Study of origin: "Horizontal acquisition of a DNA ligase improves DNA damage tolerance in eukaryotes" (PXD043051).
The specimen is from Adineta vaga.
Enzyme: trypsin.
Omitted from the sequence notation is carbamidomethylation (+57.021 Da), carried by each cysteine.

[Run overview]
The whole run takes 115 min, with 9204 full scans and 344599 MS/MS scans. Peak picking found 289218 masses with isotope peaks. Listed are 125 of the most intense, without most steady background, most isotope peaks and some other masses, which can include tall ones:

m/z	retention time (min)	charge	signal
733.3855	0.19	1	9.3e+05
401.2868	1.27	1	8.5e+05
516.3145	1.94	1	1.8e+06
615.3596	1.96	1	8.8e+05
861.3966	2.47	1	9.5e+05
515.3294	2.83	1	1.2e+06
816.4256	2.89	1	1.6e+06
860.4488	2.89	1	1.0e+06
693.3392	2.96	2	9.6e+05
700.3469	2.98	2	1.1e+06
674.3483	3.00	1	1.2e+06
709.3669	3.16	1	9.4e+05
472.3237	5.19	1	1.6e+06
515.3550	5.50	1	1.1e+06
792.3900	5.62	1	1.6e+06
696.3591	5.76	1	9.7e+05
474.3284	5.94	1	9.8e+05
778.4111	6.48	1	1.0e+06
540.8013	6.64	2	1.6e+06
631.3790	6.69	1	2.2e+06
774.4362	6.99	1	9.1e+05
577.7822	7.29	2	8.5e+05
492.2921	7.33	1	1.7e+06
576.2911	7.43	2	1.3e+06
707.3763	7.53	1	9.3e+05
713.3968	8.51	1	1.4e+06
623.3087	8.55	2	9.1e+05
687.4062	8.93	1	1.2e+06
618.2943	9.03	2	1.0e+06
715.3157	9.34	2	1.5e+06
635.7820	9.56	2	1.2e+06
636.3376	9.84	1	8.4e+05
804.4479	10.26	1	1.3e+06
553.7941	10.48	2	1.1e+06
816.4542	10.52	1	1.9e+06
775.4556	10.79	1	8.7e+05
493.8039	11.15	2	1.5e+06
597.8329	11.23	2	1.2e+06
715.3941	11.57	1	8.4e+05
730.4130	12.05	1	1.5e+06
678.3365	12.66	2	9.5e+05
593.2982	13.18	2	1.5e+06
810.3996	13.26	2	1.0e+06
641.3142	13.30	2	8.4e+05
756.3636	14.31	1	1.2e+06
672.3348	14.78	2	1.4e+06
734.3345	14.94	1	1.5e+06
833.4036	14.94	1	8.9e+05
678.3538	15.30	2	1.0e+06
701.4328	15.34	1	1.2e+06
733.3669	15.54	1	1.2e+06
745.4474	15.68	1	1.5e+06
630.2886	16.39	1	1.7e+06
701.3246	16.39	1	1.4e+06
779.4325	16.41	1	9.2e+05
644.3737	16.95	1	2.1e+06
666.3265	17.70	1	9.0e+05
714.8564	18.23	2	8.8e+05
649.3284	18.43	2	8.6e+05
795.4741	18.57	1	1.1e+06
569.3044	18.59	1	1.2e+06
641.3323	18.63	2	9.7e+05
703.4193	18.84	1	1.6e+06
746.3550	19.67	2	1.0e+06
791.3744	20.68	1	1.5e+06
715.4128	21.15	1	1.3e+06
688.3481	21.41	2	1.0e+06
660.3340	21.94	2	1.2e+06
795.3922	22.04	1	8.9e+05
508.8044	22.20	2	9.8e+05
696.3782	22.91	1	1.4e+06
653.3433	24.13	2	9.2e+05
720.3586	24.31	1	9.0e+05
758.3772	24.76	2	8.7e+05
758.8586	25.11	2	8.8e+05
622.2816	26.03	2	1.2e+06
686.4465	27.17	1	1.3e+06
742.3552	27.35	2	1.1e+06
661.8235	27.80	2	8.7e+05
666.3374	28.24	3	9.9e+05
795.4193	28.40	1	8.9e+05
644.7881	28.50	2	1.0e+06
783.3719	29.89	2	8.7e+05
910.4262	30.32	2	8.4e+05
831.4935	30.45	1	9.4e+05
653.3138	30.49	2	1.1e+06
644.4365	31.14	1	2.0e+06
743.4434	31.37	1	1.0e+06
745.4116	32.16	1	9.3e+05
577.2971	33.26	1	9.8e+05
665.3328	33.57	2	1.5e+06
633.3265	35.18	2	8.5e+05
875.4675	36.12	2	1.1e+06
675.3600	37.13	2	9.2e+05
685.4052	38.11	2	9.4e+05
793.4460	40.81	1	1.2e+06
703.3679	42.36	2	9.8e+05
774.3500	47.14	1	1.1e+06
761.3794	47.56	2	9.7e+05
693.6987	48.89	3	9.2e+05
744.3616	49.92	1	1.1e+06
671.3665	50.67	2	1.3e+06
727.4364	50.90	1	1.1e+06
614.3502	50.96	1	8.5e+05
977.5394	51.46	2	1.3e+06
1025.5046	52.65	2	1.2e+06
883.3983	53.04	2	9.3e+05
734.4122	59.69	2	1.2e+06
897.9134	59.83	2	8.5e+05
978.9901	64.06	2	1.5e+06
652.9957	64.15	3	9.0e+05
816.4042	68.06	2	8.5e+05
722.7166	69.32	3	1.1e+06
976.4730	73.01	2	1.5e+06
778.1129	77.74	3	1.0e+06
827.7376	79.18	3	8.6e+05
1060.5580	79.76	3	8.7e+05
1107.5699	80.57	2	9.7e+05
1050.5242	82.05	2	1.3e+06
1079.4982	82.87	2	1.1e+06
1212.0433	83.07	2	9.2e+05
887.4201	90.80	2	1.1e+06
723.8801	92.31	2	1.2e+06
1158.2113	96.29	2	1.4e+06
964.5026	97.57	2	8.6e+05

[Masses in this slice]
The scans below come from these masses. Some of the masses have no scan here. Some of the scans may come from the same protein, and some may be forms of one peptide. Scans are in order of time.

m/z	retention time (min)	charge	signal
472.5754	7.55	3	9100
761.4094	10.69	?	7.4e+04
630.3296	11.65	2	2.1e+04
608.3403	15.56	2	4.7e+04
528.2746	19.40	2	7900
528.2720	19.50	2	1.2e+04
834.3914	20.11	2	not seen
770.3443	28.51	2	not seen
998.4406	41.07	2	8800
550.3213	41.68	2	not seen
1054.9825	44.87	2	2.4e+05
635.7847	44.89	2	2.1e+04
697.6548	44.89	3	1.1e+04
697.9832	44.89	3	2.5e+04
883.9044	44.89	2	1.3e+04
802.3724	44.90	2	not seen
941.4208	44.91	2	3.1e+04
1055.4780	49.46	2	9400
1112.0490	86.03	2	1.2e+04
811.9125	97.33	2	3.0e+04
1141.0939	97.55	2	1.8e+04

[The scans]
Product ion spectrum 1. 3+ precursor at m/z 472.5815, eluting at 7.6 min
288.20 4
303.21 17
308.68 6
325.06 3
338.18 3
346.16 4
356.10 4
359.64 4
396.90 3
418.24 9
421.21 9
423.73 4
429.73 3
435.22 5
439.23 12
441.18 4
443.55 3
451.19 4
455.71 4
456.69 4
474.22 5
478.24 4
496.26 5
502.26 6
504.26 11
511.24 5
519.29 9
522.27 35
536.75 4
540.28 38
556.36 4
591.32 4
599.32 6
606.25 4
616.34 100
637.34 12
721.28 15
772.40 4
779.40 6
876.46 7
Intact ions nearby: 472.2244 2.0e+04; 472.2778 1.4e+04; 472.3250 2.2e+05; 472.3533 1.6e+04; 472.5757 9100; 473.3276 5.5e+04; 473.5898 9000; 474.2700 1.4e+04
Fragment ions: 616.34 -> y5 | 540.28 -> b5 | 522.27 -> b5-H2O | 303.21 -> y2 | 637.34 -> b6 | 439.23 -> b4 | 519.29 -> y4 | 421.21 -> b4-H2O | 418.24 -> y3 | 876.46 -> y7 | 308.68 -> y5 2+ | 502.26 -> y4-NH3 | 599.32 -> y5-NH3 | 779.40 -> y6 | 338.18 -> b3 | 429.73 -> y7-H2O 2+
Interpretation: HVTTTPYPTDKR
Certainty: 0.99
Competing matches: none

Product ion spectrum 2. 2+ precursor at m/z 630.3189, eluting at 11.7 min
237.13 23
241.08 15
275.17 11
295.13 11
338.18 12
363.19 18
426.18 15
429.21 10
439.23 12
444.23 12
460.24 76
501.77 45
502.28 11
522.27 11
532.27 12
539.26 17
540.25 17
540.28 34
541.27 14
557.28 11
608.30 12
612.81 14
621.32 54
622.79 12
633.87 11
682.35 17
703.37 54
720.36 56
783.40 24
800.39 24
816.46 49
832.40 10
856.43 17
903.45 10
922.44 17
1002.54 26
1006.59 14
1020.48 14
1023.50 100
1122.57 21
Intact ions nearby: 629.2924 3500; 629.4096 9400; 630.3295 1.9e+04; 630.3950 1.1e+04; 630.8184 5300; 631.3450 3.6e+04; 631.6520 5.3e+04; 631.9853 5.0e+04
Relative to scan 1, this peptide measures about 156.10 Da lighter. Recurring here: scan 1's b3, b4 and b5. Moved by the same mass: scan 1's y4 to 363.19 (y3 here), y5 to 460.24 (y4 here), y7 to 720.36 (y6 here).
Fragment ions: 1023.50 -> y9 | 460.24 -> y4 | 720.36 -> y6 | 621.32 -> parent-H2O 2+ | 540.28 -> b5 | 800.39 -> b7 | 237.13 -> b2 | 1122.57 -> y10 | 363.19 -> y3 | 922.44 -> y8 | 338.18 -> b3 | 439.23 -> b4 | 522.27 -> b5-H2O
Interpretation: HVTTTPYPTDK
Certainty: 0.99
Competing matches: none

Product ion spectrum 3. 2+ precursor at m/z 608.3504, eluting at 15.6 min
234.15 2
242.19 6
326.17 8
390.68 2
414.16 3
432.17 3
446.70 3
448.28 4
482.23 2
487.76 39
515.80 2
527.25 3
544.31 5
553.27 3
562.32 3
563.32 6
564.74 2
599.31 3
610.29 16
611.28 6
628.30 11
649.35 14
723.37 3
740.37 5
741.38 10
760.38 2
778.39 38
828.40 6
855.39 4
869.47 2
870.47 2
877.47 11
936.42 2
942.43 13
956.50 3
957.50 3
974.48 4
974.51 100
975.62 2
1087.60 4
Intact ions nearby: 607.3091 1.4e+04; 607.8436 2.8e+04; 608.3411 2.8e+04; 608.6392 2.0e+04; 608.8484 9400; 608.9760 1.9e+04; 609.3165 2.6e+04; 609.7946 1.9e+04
Fragment ions: 974.51 -> y9 | 487.76 -> y9 2+ | 778.39 -> y7 | 649.35 -> y6 | 877.47 -> y8 | 628.30 -> int PVESNT | 326.17 -> int PVE | 242.19 -> b2 | 544.31 -> y10 2+ | 1087.60 -> y10 | 448.28 -> y4 | 432.17 -> int ESNT | 527.25 -> int PVESN | 957.50 -> y9-NH3 | 562.32 -> y5 | 956.50 -> y9-H2O | 870.47 -> b8 13C | 760.38 -> y7-H2O | 234.15 -> y2 | 869.47 -> b8
Interpretation: KIPVESNTISK
Certainty: 0.99
Competing matches: none

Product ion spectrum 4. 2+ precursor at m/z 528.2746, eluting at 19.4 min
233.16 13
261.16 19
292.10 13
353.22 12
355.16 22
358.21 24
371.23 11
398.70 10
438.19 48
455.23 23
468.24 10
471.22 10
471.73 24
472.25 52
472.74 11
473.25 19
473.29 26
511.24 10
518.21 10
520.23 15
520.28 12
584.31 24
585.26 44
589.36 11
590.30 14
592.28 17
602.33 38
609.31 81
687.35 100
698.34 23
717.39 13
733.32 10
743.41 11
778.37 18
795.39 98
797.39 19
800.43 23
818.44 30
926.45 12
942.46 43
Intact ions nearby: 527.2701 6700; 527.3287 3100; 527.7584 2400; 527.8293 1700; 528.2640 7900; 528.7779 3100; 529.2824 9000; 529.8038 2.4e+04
Fragment ions: 795.39 -> b6 | 609.31 -> y5 | 472.25 -> y4 | 942.46 -> y7 | 584.31 -> b4 | 358.21 -> y3 | 471.73 -> y7 2+ | 455.23 -> b7 2+ | 698.34 -> b5 | 261.16 -> b2 | 778.37 -> b6-NH3 | 592.28 -> y5-NH3 | 233.16 -> a2 | 471.22 -> int FWH
Interpretation: IFWHNPNK
Certainty: 0.99
Competing matches: none

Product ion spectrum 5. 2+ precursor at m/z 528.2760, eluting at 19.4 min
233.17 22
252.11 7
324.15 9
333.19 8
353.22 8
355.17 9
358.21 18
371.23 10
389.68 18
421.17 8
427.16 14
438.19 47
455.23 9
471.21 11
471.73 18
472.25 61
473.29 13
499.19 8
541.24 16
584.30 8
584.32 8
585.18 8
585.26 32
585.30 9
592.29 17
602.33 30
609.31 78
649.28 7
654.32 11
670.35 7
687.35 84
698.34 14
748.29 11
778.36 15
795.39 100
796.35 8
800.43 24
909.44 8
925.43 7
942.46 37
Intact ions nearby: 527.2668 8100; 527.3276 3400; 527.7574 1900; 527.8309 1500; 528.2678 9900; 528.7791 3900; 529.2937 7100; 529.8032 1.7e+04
Same precursor as scan 4 and at about the same time. Shared peaks include scan 4's b4, b5, b6, y3, y4, y5, y7 and y7 2+.
Fragment ions: 795.39 -> b6 | 609.31 -> y5 | 472.25 -> y4 | 438.19 -> int WHN | 942.46 -> y7 | 585.26 -> int FWHN | 233.17 -> a2 | 389.68 -> b6-NH3 2+ | 471.73 -> y7 2+ | 358.21 -> y3 | 592.29 -> y5-NH3 | 778.36 -> b6-NH3 | 698.34 -> b5 | 471.21 -> int FWH | 324.15 -> int WH | 584.30 -> b4 | 909.44 -> b7 | 670.35 -> a5 | 252.11 -> int HN | 925.43 -> y7-NH3
Interpretation: IFWHNPNK
Certainty: 0.99
Competing matches: none

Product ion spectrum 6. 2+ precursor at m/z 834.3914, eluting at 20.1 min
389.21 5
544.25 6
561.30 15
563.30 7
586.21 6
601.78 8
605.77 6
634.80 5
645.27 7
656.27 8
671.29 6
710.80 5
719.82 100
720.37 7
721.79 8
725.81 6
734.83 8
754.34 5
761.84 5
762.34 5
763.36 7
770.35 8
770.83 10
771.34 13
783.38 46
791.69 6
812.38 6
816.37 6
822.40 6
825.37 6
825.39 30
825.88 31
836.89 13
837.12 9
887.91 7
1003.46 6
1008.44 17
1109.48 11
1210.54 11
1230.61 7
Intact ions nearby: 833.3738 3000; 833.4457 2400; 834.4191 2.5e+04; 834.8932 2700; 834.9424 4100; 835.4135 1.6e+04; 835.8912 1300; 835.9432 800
Fragment ions: 719.82 -> y13 2+ | 825.88 -> parent-NH3 2+ | 825.39 -> parent-H2O 2+ | 1008.44 -> y9 | 561.30 -> y5 | 1210.54 -> y11 | 1109.48 -> y10 | 770.35 -> y14 2+ | 763.36 -> y7 | 671.29 -> y12 2+ | 605.77 -> y11 2+ | 762.34 -> y14-NH3 2+ 13C | 761.84 -> y14-NH3 2+
Interpretation: KTPMTTMNSDESVAR
Certainty: 0.99
Competing matches: none

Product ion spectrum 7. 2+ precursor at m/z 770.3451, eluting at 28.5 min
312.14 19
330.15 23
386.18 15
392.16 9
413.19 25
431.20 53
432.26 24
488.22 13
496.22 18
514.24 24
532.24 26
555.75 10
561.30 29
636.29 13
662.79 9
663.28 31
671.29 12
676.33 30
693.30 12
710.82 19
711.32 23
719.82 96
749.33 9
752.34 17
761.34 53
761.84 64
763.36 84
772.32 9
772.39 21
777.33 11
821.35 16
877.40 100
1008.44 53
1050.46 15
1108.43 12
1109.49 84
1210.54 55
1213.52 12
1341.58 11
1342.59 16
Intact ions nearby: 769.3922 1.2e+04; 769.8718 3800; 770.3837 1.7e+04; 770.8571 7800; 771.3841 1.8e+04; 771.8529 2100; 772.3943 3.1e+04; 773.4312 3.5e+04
Against scan 6, this peptide measures about 128.09 Da lighter. The peaks in common include that scan's y5, y7, y9, y10, y11, y12 2+ and y13 2+.
Fragment ions: 877.40 -> y8 | 719.82 -> y13 2+ | 763.36 -> y7 | 1109.49 -> y10 | 761.84 -> parent-H2O 2+ 13C | 1210.54 -> y11 | 431.20 -> b4 | 761.34 -> parent-H2O 2+ | 1008.44 -> y9 | 663.28 -> b6 | 676.33 -> y6 | 561.30 -> y5 | 532.24 -> b5 | 413.19 -> b4-H2O | 432.26 -> y4 | 514.24 -> b5-H2O | 330.15 -> b3 | 711.32 -> y13-H2O 2+ 13C | 710.82 -> y13-H2O 2+ | 312.14 -> b3-H2O | 1342.59 -> y12 13C | 671.29 -> y12 2+ | 1108.43 -> b10 | 777.33 -> b7 | 1341.58 -> y12 | 749.33 -> a7
Interpretation: TPMTTMNSDESVAR
Certainty: 0.99
Competing matches: none

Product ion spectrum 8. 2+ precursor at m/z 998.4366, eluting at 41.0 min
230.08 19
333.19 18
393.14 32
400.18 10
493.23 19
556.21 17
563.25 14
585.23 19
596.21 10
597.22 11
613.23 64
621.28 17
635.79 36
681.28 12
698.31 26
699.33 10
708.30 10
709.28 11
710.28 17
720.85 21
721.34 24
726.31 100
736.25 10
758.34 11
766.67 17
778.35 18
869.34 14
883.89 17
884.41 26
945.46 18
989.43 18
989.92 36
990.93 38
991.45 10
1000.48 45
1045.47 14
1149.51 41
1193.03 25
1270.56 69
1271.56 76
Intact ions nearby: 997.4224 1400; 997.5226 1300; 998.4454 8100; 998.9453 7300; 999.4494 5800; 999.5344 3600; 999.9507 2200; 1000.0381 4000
Fragment ions: 726.31 -> b6 | 1271.56 -> y10 13C | 1270.56 -> y10 | 613.23 -> b5 | 989.92 -> parent-NH3 2+ | 635.79 -> y10 2+ | 393.14 -> b3 | 698.31 -> a6 | 720.85 -> y12 2+ | 493.23 -> y3 | 230.08 -> b2 | 585.23 -> a5 | 989.43 -> parent-H2O 2+ | 333.19 -> y2 | 621.28 -> y4 | 556.21 -> b4 | 883.89 -> y14 2+ | 1045.47 -> y8 | 758.34 -> y5 | 709.28 -> b6-NH3 | 708.30 -> b6-H2O
Interpretation: NDYYGLPQGTEHQCWK
Certainty: 0.99
Competing matches: none

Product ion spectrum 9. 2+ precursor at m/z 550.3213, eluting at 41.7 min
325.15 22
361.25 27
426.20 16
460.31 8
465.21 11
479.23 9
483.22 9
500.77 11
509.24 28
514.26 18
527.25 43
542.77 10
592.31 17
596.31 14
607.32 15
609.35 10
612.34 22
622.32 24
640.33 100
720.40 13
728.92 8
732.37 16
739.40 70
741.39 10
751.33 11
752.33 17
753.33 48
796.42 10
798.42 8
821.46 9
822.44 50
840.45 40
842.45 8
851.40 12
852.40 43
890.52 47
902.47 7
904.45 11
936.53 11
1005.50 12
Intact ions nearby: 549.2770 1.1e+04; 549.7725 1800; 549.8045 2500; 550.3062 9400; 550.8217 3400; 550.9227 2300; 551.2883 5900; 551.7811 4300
Fragment ions: no ion series assigned
Interpretation: no peptide assigned

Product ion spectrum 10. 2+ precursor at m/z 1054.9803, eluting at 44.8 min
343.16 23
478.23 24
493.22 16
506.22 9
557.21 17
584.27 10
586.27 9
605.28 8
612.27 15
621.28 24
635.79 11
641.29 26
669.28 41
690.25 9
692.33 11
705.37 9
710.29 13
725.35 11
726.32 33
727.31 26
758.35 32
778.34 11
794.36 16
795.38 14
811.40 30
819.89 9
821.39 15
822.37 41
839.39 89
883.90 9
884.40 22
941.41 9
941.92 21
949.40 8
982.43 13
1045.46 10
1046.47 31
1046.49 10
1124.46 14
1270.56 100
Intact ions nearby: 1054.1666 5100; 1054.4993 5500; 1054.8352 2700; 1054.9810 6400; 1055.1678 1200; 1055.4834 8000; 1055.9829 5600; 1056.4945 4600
Fragment ions: 1270.56 -> y10 | 839.39 -> b7 | 669.28 -> b5 | 822.37 -> b7-NH3 | 726.32 -> b6 | 758.35 -> y5 | 1046.47 -> parent-NH3 2+ | 811.40 -> a7 | 641.29 -> a5 | 478.23 -> a4 | 621.28 -> y4 | 343.16 -> b3 | 493.22 -> y3 | 821.39 -> b7-H2O | 692.33 -> y11 2+ | 635.79 -> y10 2+ | 1045.46 -> y8 | 1046.49 -> b9-H2O | 506.22 -> b4 | 883.90 -> y14 2+ | 941.41 -> y15 2+
Interpretation: INDYYGLPQGTEHQCWK
Certainty: 0.50
Competing matches: LNDYYGLPQGTEHQCWK (0.50)
Mass alone cannot separate the I and L versions.

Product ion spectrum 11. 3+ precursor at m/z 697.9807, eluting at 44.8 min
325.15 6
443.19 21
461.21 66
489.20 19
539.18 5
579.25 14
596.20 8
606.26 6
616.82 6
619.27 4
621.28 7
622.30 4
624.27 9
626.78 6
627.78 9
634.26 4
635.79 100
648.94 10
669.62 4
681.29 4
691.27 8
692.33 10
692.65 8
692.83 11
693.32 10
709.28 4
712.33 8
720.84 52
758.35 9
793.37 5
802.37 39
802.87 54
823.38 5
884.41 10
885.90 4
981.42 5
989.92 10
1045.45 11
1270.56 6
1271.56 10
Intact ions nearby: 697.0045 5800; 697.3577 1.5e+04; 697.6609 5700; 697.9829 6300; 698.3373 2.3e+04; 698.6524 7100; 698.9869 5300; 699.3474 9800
Compared with scan 8, the neutral mass is about 96.06 Da heavier. Recurring here: scan 8's y4, y5, y8, y10, y10 2+ and y12 2+. Moved by the same mass: scan 8's b3 to 489.20 (b4 here), b5 to 709.28 (b6 here).
Fragment ions: 635.79 -> y10 2+ | 461.21 -> a4 | 802.87 -> y13 2+ 13C | 720.84 -> y12 2+ | 802.37 -> y13 2+ | 489.20 -> b4 | 692.83 -> y11 2+ 13C | 1045.45 -> y8 | 1271.56 -> y10 13C | 989.92 -> y16 2+ | 692.33 -> y11 2+ | 758.35 -> y5 | 691.27 -> b6-H2O | 712.33 -> y12-NH3 2+ | 621.28 -> y4 | 626.78 -> y10-H2O 2+ | 1270.56 -> y10 | 539.18 -> int N(-17.03)DYY | 793.37 -> y13-H2O 2+ | 981.42 -> y16-NH3 2+ | 709.28 -> b6 | 681.29 -> a6 | 634.26 -> b5-H2O
Interpretation: LN(-17.03)DYYGLPQGTEHQCWK
Certainty: 0.50
Competing matches: IN(-17.03)DYYGLPQGTEHQCWK (0.20); something unlisted (0.30)
Mass alone cannot separate the I and L versions.

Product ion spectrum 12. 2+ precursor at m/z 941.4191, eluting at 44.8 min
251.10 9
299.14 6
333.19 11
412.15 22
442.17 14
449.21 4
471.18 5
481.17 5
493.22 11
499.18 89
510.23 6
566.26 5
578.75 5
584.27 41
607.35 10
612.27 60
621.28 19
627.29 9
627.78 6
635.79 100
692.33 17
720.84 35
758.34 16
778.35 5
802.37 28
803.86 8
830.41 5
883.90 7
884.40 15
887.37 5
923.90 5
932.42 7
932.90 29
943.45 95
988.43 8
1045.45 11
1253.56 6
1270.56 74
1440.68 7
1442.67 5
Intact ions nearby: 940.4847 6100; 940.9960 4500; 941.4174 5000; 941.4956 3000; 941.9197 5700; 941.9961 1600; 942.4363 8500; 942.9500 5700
Against scan 8, the neutral mass is about 114.04 Da lighter. Recurring here: that scan's y3, y4, y5, y8, y10, y10 2+, y12 2+ and y14 2+. Moved by the same mass: that scan's b4 to 442.17 (b3 here), b5 to 499.18 (b4 here), b6 to 612.27 (b5 here).
Fragment ions: 635.79 -> y10 2+ | 499.18 -> b4 | 1270.56 -> y10 | 612.27 -> b5 | 584.27 -> a5 | 720.84 -> y12 2+ | 932.90 -> parent-NH3 2+ | 802.37 -> y13 2+ | 621.28 -> y4 | 692.33 -> y11 2+ | 758.34 -> y5 | 884.40 -> y14 2+ 13C | 442.17 -> b3 | 333.19 -> y2 | 493.22 -> y3 | 1045.45 -> y8 | 251.10 -> a2 | 988.43 -> y7 | 1440.68 -> y12 | 883.90 -> y14 2+ | 932.42 -> parent-H2O 2+ | 1253.56 -> y10-NH3 | 481.17 -> b4-H2O | 578.75 -> y9-NH3 2+
Interpretation: DYYGLPQGTEHQCWK
Certainty: 0.99
Competing matches: none

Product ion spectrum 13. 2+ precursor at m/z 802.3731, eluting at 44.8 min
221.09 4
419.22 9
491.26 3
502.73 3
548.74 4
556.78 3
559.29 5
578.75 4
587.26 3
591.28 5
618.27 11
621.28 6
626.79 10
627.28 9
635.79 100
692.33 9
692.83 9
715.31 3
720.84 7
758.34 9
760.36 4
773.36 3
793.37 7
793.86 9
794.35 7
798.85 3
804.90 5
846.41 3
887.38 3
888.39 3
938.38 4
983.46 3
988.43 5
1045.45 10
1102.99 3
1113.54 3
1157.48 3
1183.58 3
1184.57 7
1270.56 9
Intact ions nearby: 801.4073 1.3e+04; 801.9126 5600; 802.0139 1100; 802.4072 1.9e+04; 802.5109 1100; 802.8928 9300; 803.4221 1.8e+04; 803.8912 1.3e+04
Against scan 12, this peptide measures about 278.09 Da lighter. The peaks in common include scan 12's y4, y5, y7, y8, y10, y10 2+, y11 2+ and y12 2+. Moved by the same mass: that scan's b4 to 221.09 (b2 here).
Fragment ions: 635.79 -> y10 2+ | 1045.45 -> y8 | 626.79 -> y10-H2O 2+ | 793.86 -> parent-NH3 2+ | 692.83 -> y11 2+ 13C | 692.33 -> y11 2+ | 1270.56 -> y10 | 758.34 -> y5 | 627.28 -> b11-H2O 2+ | 720.84 -> y12 2+ | 793.37 -> parent-H2O 2+ | 621.28 -> y4 | 988.43 -> y7 | 559.29 -> b5 | 221.09 -> b2 | 578.75 -> y9-NH3 2+ | 587.26 -> y9 2+ | 983.46 -> b9 | 846.41 -> b8 | 887.38 -> y6
Interpretation: YGLPQGTEHQCWK
Certainty: 0.99
Competing matches: none

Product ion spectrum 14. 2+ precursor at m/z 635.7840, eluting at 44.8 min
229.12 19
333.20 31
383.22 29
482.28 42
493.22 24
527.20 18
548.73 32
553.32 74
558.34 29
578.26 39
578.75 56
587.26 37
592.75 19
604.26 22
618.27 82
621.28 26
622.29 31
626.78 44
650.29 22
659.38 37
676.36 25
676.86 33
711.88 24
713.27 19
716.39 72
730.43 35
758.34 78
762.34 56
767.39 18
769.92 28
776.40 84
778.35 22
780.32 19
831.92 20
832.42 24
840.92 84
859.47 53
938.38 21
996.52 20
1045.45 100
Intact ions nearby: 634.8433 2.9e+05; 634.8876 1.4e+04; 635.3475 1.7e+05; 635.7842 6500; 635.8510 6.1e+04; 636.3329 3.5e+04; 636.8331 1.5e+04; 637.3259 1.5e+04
Relative to scan 13, this peptide measures about 333.18 Da lighter. Recurring here: that scan's y4, y5, y8 and y9 2+. Shifted by that mass: scan 13's b9 to 650.29 (b6 here).
Fragment ions: 1045.45 -> y8 | 758.34 -> y5 | 578.75 -> y9-NH3 2+ | 626.78 -> parent-H2O 2+ | 578.26 -> y9-H2O 2+ | 587.26 -> y9 2+ | 333.20 -> y2 | 622.29 -> a6 | 621.28 -> y4 | 493.22 -> y3 | 778.35 -> b7 | 604.26 -> y4-NH3 | 650.29 -> b6 | 938.38 -> b8
Interpretation: PQGTEHQCWK
Certainty: 0.99
Competing matches: none

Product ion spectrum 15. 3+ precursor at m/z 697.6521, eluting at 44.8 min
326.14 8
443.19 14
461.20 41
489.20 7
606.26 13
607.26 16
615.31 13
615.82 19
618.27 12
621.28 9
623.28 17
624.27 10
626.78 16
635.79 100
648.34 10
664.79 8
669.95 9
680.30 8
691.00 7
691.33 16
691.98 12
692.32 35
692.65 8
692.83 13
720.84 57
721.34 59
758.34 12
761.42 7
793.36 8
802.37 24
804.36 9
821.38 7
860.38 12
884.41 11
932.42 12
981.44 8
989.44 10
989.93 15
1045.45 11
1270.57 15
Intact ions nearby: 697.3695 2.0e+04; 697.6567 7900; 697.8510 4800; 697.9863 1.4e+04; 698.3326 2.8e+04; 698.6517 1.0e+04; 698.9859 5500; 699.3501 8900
Against scan 8, this peptide measures about 95.08 Da heavier. Shared peaks include scan 8's y4, y5, y8, y10, y10 2+ and y12 2+. Shifted by that mass: scan 8's b6 to 821.38 (b7 here).
Fragment ions: 635.79 -> y10 2+ | 721.34 -> y12 2+ 13C | 720.84 -> y12 2+ | 692.32 -> y11 2+ | 802.37 -> y13 2+ | 626.78 -> y10-H2O 2+ | 1270.57 -> y10 | 691.98 -> parent-NH3 3+ | 758.34 -> y5 | 932.42 -> y15 2+ | 1045.45 -> y8 | 989.44 -> y16 2+ | 621.28 -> y4 | 804.36 -> b7-NH3 | 793.36 -> y13-H2O 2+ | 821.38 -> b7
Interpretation: LND(-18.01)YYGLPQGTEHQCWK
Certainty: 0.60
Competing matches: IND(-18.01)YYGLPQGTEHQCWK (0.25); something unlisted (0.15)
Mass alone cannot separate the I and L versions.

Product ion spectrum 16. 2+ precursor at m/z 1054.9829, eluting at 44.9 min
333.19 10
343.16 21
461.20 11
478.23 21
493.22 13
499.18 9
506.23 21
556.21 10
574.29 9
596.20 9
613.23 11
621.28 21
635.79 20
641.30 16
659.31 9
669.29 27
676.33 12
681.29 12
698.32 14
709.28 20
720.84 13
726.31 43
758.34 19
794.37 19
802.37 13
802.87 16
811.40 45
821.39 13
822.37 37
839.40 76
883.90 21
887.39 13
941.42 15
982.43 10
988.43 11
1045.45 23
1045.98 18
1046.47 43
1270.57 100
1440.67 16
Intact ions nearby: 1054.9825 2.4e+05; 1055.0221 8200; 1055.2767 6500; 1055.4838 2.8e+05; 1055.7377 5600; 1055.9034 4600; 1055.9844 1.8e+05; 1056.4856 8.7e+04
Fragment ions: 1270.57 -> y10 | 839.40 -> b7 | 811.40 -> a7 | 1046.47 -> parent-NH3 2+ | 726.31 -> b6 | 822.37 -> b7-NH3 | 669.29 -> b5 | 1045.45 -> y8 | 506.23 -> b4 | 343.16 -> b3 | 621.28 -> y4 | 883.90 -> y14 2+ | 478.23 -> a4 | 709.28 -> b6-NH3 | 635.79 -> y10 2+ | 758.34 -> y5 | 1045.98 -> parent-H2O 2+ | 802.87 -> y13 2+ 13C | 1440.67 -> y12 | 641.30 -> a5 | 941.42 -> y15 2+ | 698.32 -> a6 | 493.22 -> y3 | 802.37 -> y13 2+ | 720.84 -> y12 2+ | 887.39 -> y6 | 821.39 -> b7-H2O | 988.43 -> y7 | 556.21 -> int NDYY | 333.19 -> y2 | 499.18 -> int DYYG
Interpretation: INDYYGLPQGTEHQCWK
Certainty: 0.50
Competing matches: LNDYYGLPQGTEHQCWK (0.50)
Mass alone cannot separate the I and L versions.

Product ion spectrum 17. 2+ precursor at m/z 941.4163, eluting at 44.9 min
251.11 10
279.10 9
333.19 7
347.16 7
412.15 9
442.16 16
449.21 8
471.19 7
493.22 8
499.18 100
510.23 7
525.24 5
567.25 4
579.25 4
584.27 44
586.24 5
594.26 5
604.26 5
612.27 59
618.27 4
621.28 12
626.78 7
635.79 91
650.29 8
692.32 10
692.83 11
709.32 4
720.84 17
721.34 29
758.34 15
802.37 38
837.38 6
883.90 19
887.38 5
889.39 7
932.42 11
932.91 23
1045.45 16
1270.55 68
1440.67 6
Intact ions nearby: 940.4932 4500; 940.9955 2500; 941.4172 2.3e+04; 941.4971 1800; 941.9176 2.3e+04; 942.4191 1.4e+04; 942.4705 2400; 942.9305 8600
The same precursor as scan 12 and at about the same time. Shared peaks include that scan's y8, y10, y10 2+, y11 2+, y12, y12 2+, y13 2+ and y14 2+.
Fragment ions: 499.18 -> b4 | 635.79 -> y10 2+ | 1270.55 -> y10 | 612.27 -> b5 | 584.27 -> a5 | 802.37 -> y13 2+ | 721.34 -> y12 2+ 13C | 932.91 -> parent-NH3 2+ | 883.90 -> y14 2+ | 720.84 -> y12 2+ | 442.16 -> b3 | 1045.45 -> y8 | 758.34 -> y5 | 621.28 -> y4 | 692.83 -> y11 2+ 13C | 932.42 -> parent-H2O 2+ | 692.32 -> y11 2+ | 279.10 -> b2 | 493.22 -> y3 | 650.29 -> int PQGTEH | 626.78 -> y10-H2O 2+ | 471.19 -> a4 | 333.19 -> y2 | 1440.67 -> y12 | 837.38 -> b7 | 594.26 -> b5-H2O | 887.38 -> y6 | 604.26 -> y4-NH3 | 709.32 -> b6
Interpretation: DYYGLPQGTEHQCWK
Certainty: 0.99
Competing matches: none

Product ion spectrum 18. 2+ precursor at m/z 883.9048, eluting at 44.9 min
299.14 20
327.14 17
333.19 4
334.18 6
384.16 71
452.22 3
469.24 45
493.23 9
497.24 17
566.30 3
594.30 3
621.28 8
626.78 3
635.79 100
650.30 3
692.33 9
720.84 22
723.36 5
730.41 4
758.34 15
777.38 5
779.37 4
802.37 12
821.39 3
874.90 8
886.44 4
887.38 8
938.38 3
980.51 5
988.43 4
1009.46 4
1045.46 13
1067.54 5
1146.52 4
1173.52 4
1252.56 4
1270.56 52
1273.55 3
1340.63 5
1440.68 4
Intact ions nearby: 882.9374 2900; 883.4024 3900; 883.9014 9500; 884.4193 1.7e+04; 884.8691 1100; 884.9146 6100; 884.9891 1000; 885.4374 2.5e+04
Relative to scan 17, the neutral mass is about 115.02 Da lighter. The two peak together, so the shorter may have broken off the longer in the ion source. Recurring here: that scan's y6, y8, y10, y10 2+, y11 2+, y12, y12 2+ and y13 2+. Shifted by that mass: scan 17's b3 to 327.14 (b2 here), b4 to 384.16 (b3 here), b5 to 497.24 (b4 here), b6 to 594.30 (b5 here).
Fragment ions: 635.79 -> y10 2+ | 384.16 -> b3 | 1270.56 -> y10 | 469.24 -> a4 | 720.84 -> y12 2+ | 299.14 -> a2 | 327.14 -> b2 | 497.24 -> b4 | 758.34 -> y5 | 1045.46 -> y8 | 802.37 -> y13 2+ | 692.33 -> y11 2+ | 493.23 -> y3 | 621.28 -> y4 | 887.38 -> y6 | 874.90 -> parent-H2O 2+ | 334.18 -> int YGL | 1173.52 -> y9 | 779.37 -> b7 | 1146.52 -> b10 | 333.19 -> y2 | 1440.68 -> y12 | 988.43 -> y7 | 1009.46 -> b9 | 1252.56 -> y10-H2O | 626.78 -> y10-H2O 2+ | 566.30 -> a5 | 594.30 -> b5
Interpretation: YYGLPQGTEHQCWK
Certainty: 0.99
Competing matches: none

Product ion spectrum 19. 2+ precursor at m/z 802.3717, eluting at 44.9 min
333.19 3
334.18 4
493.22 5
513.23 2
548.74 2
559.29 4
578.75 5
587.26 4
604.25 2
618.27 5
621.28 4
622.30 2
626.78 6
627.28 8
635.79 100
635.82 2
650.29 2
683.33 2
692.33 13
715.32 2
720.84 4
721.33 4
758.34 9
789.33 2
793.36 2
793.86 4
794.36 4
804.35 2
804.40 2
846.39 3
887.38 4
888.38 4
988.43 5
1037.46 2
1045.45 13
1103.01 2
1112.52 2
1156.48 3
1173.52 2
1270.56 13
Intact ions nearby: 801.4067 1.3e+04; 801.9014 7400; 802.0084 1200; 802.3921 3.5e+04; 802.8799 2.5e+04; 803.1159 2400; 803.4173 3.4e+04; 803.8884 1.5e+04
The same precursor as scan 13 and at about the same time. Recurring here: that scan's y6, y7, y8, y9 2+, y10, y10 2+, y11 2+ and y12 2+.
Fragment ions: 635.79 -> y10 2+ | 1045.45 -> y8 | 1270.56 -> y10 | 692.33 -> y11 2+ | 758.34 -> y5 | 627.28 -> b11-H2O 2+ | 626.78 -> y10-H2O 2+ | 493.22 -> y3 | 578.75 -> y9-NH3 2+ | 988.43 -> y7 | 559.29 -> b5 | 794.36 -> parent-NH3 2+ 13C | 334.18 -> b3 | 793.86 -> parent-NH3 2+ | 888.38 -> y6 13C | 587.26 -> y9 2+ | 720.84 -> y12 2+ | 621.28 -> y4 | 887.38 -> y6 | 333.19 -> y2 | 846.39 -> b8 | 1156.48 -> y9-NH3 | 793.36 -> parent-H2O 2+ | 604.25 -> y4-NH3 | 683.33 -> y11-H2O 2+ | 650.29 -> int PQGTEH | 513.23 -> int PQGTE | 1173.52 -> y9
Interpretation: YGLPQGTEHQCWK
Certainty: 0.99
Competing matches: none

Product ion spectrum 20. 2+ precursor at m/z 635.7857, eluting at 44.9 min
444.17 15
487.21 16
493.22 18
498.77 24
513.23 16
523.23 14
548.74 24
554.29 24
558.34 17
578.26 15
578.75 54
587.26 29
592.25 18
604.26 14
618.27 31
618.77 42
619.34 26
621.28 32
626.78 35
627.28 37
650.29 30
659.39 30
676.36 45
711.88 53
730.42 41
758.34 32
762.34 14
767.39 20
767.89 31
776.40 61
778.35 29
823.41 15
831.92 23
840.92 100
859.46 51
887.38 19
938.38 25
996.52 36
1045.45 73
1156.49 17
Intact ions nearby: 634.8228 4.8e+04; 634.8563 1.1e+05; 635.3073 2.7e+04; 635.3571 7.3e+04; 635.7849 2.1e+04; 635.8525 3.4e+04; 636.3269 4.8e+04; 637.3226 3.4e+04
The same precursor as scan 14 and at about the same time. Shared peaks include that scan's b6, b7, b8, y3, y4, y5, y8 and y9 2+.
Fragment ions: 1045.45 -> y8 | 578.75 -> y9-NH3 2+ | 627.28 -> parent-NH3 2+ | 626.78 -> parent-H2O 2+ | 621.28 -> y4 | 758.34 -> y5 | 650.29 -> b6 | 778.35 -> b7 | 587.26 -> y9 2+ | 938.38 -> b8 | 887.38 -> y6 | 493.22 -> y3 | 1156.49 -> y9-NH3 | 513.23 -> b5 | 578.26 -> y9-H2O 2+ | 604.26 -> y4-NH3 | 523.23 -> y8 2+
Interpretation: PQGTEHQCWK
Certainty: 0.99
Competing matches: none

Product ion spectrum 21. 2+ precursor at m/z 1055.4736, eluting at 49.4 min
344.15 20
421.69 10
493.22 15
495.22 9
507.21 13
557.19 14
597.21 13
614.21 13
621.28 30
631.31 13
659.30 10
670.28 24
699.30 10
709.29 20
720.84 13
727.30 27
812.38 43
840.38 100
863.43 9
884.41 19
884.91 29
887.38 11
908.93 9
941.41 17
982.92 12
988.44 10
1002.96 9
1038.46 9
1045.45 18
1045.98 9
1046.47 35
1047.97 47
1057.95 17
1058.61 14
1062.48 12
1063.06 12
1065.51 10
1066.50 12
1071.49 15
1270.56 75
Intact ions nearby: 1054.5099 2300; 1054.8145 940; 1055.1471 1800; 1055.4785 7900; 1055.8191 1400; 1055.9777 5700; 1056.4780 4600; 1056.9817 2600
Relative to scan 8, this peptide measures about 114.07 Da heavier. The peaks in common include that scan's y3, y4, y8, y10 and y12 2+. Shifted by that mass: that scan's b2 to 344.15 (b3 here), b3 to 507.21 (b4 here), b4 to 670.28 (b5 here), b5 to 727.30 (b6 here), b6 to 840.38 (b7 here).
Fragment ions: 840.38 -> b7 | 1270.56 -> y10 | 812.38 -> a7 | 1046.47 -> parent-H2O 2+ | 621.28 -> y4 | 727.30 -> b6 | 670.28 -> b5 | 709.29 -> b6-H2O | 344.15 -> b3 | 1045.45 -> y8 | 941.41 -> y15 2+ | 493.22 -> y3 | 557.19 -> int N(+0.98)DYY | 720.84 -> y12 2+ | 507.21 -> b4 | 887.38 -> y6 | 699.30 -> a6 | 988.44 -> y7
Interpretation: LN(+0.98)DYYGLPQGTEHQCWK
Certainty: 0.70
Competing matches: IN(+0.98)DYYGLPQGTEHQCWK (0.30)
Mass alone cannot separate the I and L versions.

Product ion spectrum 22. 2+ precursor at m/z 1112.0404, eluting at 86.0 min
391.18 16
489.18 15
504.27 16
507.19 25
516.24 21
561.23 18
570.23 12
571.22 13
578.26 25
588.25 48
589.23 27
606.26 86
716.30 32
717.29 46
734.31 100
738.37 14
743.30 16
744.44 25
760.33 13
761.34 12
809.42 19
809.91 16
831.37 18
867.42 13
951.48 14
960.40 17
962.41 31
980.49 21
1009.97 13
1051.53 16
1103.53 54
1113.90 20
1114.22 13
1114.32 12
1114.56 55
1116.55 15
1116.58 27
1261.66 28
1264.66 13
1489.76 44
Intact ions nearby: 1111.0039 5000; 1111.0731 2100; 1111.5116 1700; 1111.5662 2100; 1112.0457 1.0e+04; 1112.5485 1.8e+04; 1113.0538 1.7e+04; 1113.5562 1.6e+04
Fragment ions: 734.31 -> b7 | 606.26 -> b6 | 1103.53 -> parent-NH3 2+ | 588.25 -> b6-H2O | 717.29 -> b7-NH3 | 1489.76 -> y13 | 716.30 -> b7-H2O | 962.41 -> b9 | 1261.66 -> y11 | 589.23 -> b6-NH3 | 578.26 -> a6 | 507.19 -> b5 | 980.49 -> y8 | 809.42 -> y14 2+ | 831.37 -> b8 | 504.27 -> y4 | 391.18 -> y3 | 1051.53 -> y9 | 489.18 -> b5-H2O | 738.37 -> y6 | 867.42 -> y7
Interpretation: SMSSNVQPMPIALESFIDEK
Certainty: 0.99
Competing matches: none

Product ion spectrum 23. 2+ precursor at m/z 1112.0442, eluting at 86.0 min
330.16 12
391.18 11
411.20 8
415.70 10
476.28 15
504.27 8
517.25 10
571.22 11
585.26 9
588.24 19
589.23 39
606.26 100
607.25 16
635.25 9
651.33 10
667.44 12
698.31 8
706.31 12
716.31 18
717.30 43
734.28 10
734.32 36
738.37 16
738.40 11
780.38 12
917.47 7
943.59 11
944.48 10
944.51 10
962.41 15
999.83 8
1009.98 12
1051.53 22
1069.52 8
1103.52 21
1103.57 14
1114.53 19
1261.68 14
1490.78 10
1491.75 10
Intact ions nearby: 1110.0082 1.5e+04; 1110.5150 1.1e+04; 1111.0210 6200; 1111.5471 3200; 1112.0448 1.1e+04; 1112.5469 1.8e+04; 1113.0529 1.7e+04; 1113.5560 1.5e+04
The same precursor as scan 22 and at about the same time. Recurring here: scan 22's b6, b7, b9, y3, y4, y6, y9 and y11.
Fragment ions: 606.26 -> b6 | 717.30 -> b7-NH3 | 589.23 -> b6-NH3 | 734.32 -> b7 | 1051.53 -> y9 | 1103.52 -> parent-NH3 2+ | 588.24 -> b6-H2O | 716.31 -> b7-H2O | 738.37 -> y6 | 962.41 -> b9 | 1261.68 -> y11 | 330.16 -> int LES | 391.18 -> y3 | 651.33 -> y5 | 504.27 -> y4
Interpretation: SMSSNVQPMPIALESFIDEK
Certainty: 0.90
Competing matches: none

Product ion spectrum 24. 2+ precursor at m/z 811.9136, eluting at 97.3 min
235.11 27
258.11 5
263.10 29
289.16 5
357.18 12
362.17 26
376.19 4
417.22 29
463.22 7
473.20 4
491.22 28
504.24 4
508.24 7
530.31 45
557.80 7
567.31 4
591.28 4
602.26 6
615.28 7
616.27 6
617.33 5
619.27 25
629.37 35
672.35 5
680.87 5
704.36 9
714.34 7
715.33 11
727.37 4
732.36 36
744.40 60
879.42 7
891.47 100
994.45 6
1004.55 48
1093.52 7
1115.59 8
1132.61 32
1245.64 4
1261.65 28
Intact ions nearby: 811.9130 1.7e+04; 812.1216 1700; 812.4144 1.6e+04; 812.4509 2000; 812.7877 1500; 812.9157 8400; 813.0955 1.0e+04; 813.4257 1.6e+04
Fragment ions: no ion series assigned
Interpretation: no confident match

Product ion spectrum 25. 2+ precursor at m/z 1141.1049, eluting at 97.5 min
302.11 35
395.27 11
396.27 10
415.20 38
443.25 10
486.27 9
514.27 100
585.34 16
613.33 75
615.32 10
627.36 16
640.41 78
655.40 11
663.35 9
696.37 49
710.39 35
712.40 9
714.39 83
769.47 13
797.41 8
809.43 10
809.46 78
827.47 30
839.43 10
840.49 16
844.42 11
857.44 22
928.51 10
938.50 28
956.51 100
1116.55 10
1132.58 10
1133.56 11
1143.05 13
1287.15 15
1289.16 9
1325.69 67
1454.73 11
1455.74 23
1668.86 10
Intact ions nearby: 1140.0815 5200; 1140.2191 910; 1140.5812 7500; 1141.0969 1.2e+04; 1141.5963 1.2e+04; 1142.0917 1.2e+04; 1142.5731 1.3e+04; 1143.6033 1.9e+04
Fragment ions: 956.51 -> b8 | 514.27 -> b4 | 714.39 -> b6 | 640.41 -> y6 | 809.46 -> b7-H2O | 613.33 -> b5 | 1325.69 -> y12 | 696.37 -> b6-H2O | 415.20 -> b3 | 302.11 -> b2 | 827.47 -> b7 | 938.50 -> b8-H2O | 840.49 -> y8 | 585.34 -> a5 | 769.47 -> y7 | 1454.73 -> y13 | 1668.86 -> y15 | 928.51 -> a8 | 443.25 -> int VTLE | 1132.58 -> parent-NH3 2+ | 663.35 -> y12 2+
Interpretation: DWLVVTLEPICDAEPIALAR
Certainty: 0.50
Competing matches: DWLVVTLEPLCDAEPIALAR (0.50)
Mass alone cannot separate the I and L versions.

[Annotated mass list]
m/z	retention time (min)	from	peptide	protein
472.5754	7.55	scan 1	HVTTTPYPTDKR	RNA-binding protein 26 (A0A813ZQL5)
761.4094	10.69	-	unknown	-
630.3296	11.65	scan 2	HVTTTPYPTDK	RNA-binding protein 26 (A0A813ZQL5)
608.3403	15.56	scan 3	KIPVESNTISK	a variant or close relative of RNA-binding protein 26 (A0A813ZQL5)
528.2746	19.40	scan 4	IFWHNPNK	RNA-binding protein 26 (A0A813ZQL5)
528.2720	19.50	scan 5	IFWHNPNK	RNA-binding protein 26 (A0A813ZQL5)
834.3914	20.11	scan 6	KTPMTTMNSDESVAR	Uncharacterized protein (A0A814W4B5)
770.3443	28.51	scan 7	TPMTTMNSDESVAR	Uncharacterized protein (A0A814W4B5)
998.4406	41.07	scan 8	NDYYGLPQGTEHQCWK	EF-hand domain-containing protein (A0A818KFS5)
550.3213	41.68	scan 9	unknown	-
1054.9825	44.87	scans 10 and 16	INDYYGLPQGTEHQCWK (I or L uncertain)	EF-hand domain-containing protein (A0A818KFS5)
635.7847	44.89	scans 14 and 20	PQGTEHQCWK	EF-hand domain-containing protein (A0A818KFS5)
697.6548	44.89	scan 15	LND(-18.01)YYGLPQGTEHQCWK (I or L uncertain)	EF-hand domain-containing protein (A0A818KFS5)
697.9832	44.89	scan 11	LN(-17.03)DYYGLPQGTEHQCWK (uncertain)	EF-hand domain-containing protein (A0A818KFS5), if the peptide is right
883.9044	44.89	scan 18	YYGLPQGTEHQCWK	EF-hand domain-containing protein (A0A818KFS5)
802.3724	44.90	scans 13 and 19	YGLPQGTEHQCWK	EF-hand domain-containing protein (A0A818KFS5)
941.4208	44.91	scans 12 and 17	DYYGLPQGTEHQCWK	EF-hand domain-containing protein (A0A818KFS5)
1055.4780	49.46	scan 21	LN(+0.98)DYYGLPQGTEHQCWK (I or L uncertain)	EF-hand domain-containing protein (A0A818KFS5)
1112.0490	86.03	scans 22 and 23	SMSSNVQPMPIALESFIDEK	Uncharacterized protein (A0A814W4B5)
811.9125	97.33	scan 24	unknown	-
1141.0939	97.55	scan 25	DWLVVTLEPICDAEPIALAR (I or L uncertain)	RNA-binding protein 26 (A0A813ZQL5)

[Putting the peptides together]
- Scans 1, 2, 3, 4, 5 and 25: 5 peptides of RNA-binding protein 26 (EDS130_LOCUS17860, A0A813ZQL5, Adineta ricciae) or of its close relatives.
- Scans 6, 7, 22 and 23: 3 peptides of Uncharacterized protein (BJG266_LOCUS16636, A0A814W4B5, Adineta steineri). These scans cover residues 276-295 and 360-374 of its 861 residues.
- Scans 8, 10, 12, 13, 14, 15, 16, 17, 18, 19, 20 and 21: 7 peptides of EF-hand domain-containing protein (OKA104_LOCUS4265, A0A818KFS5, Adineta steineri). These scans cover residues 137-153 of its 183 residues. Scan 11 may belong here too.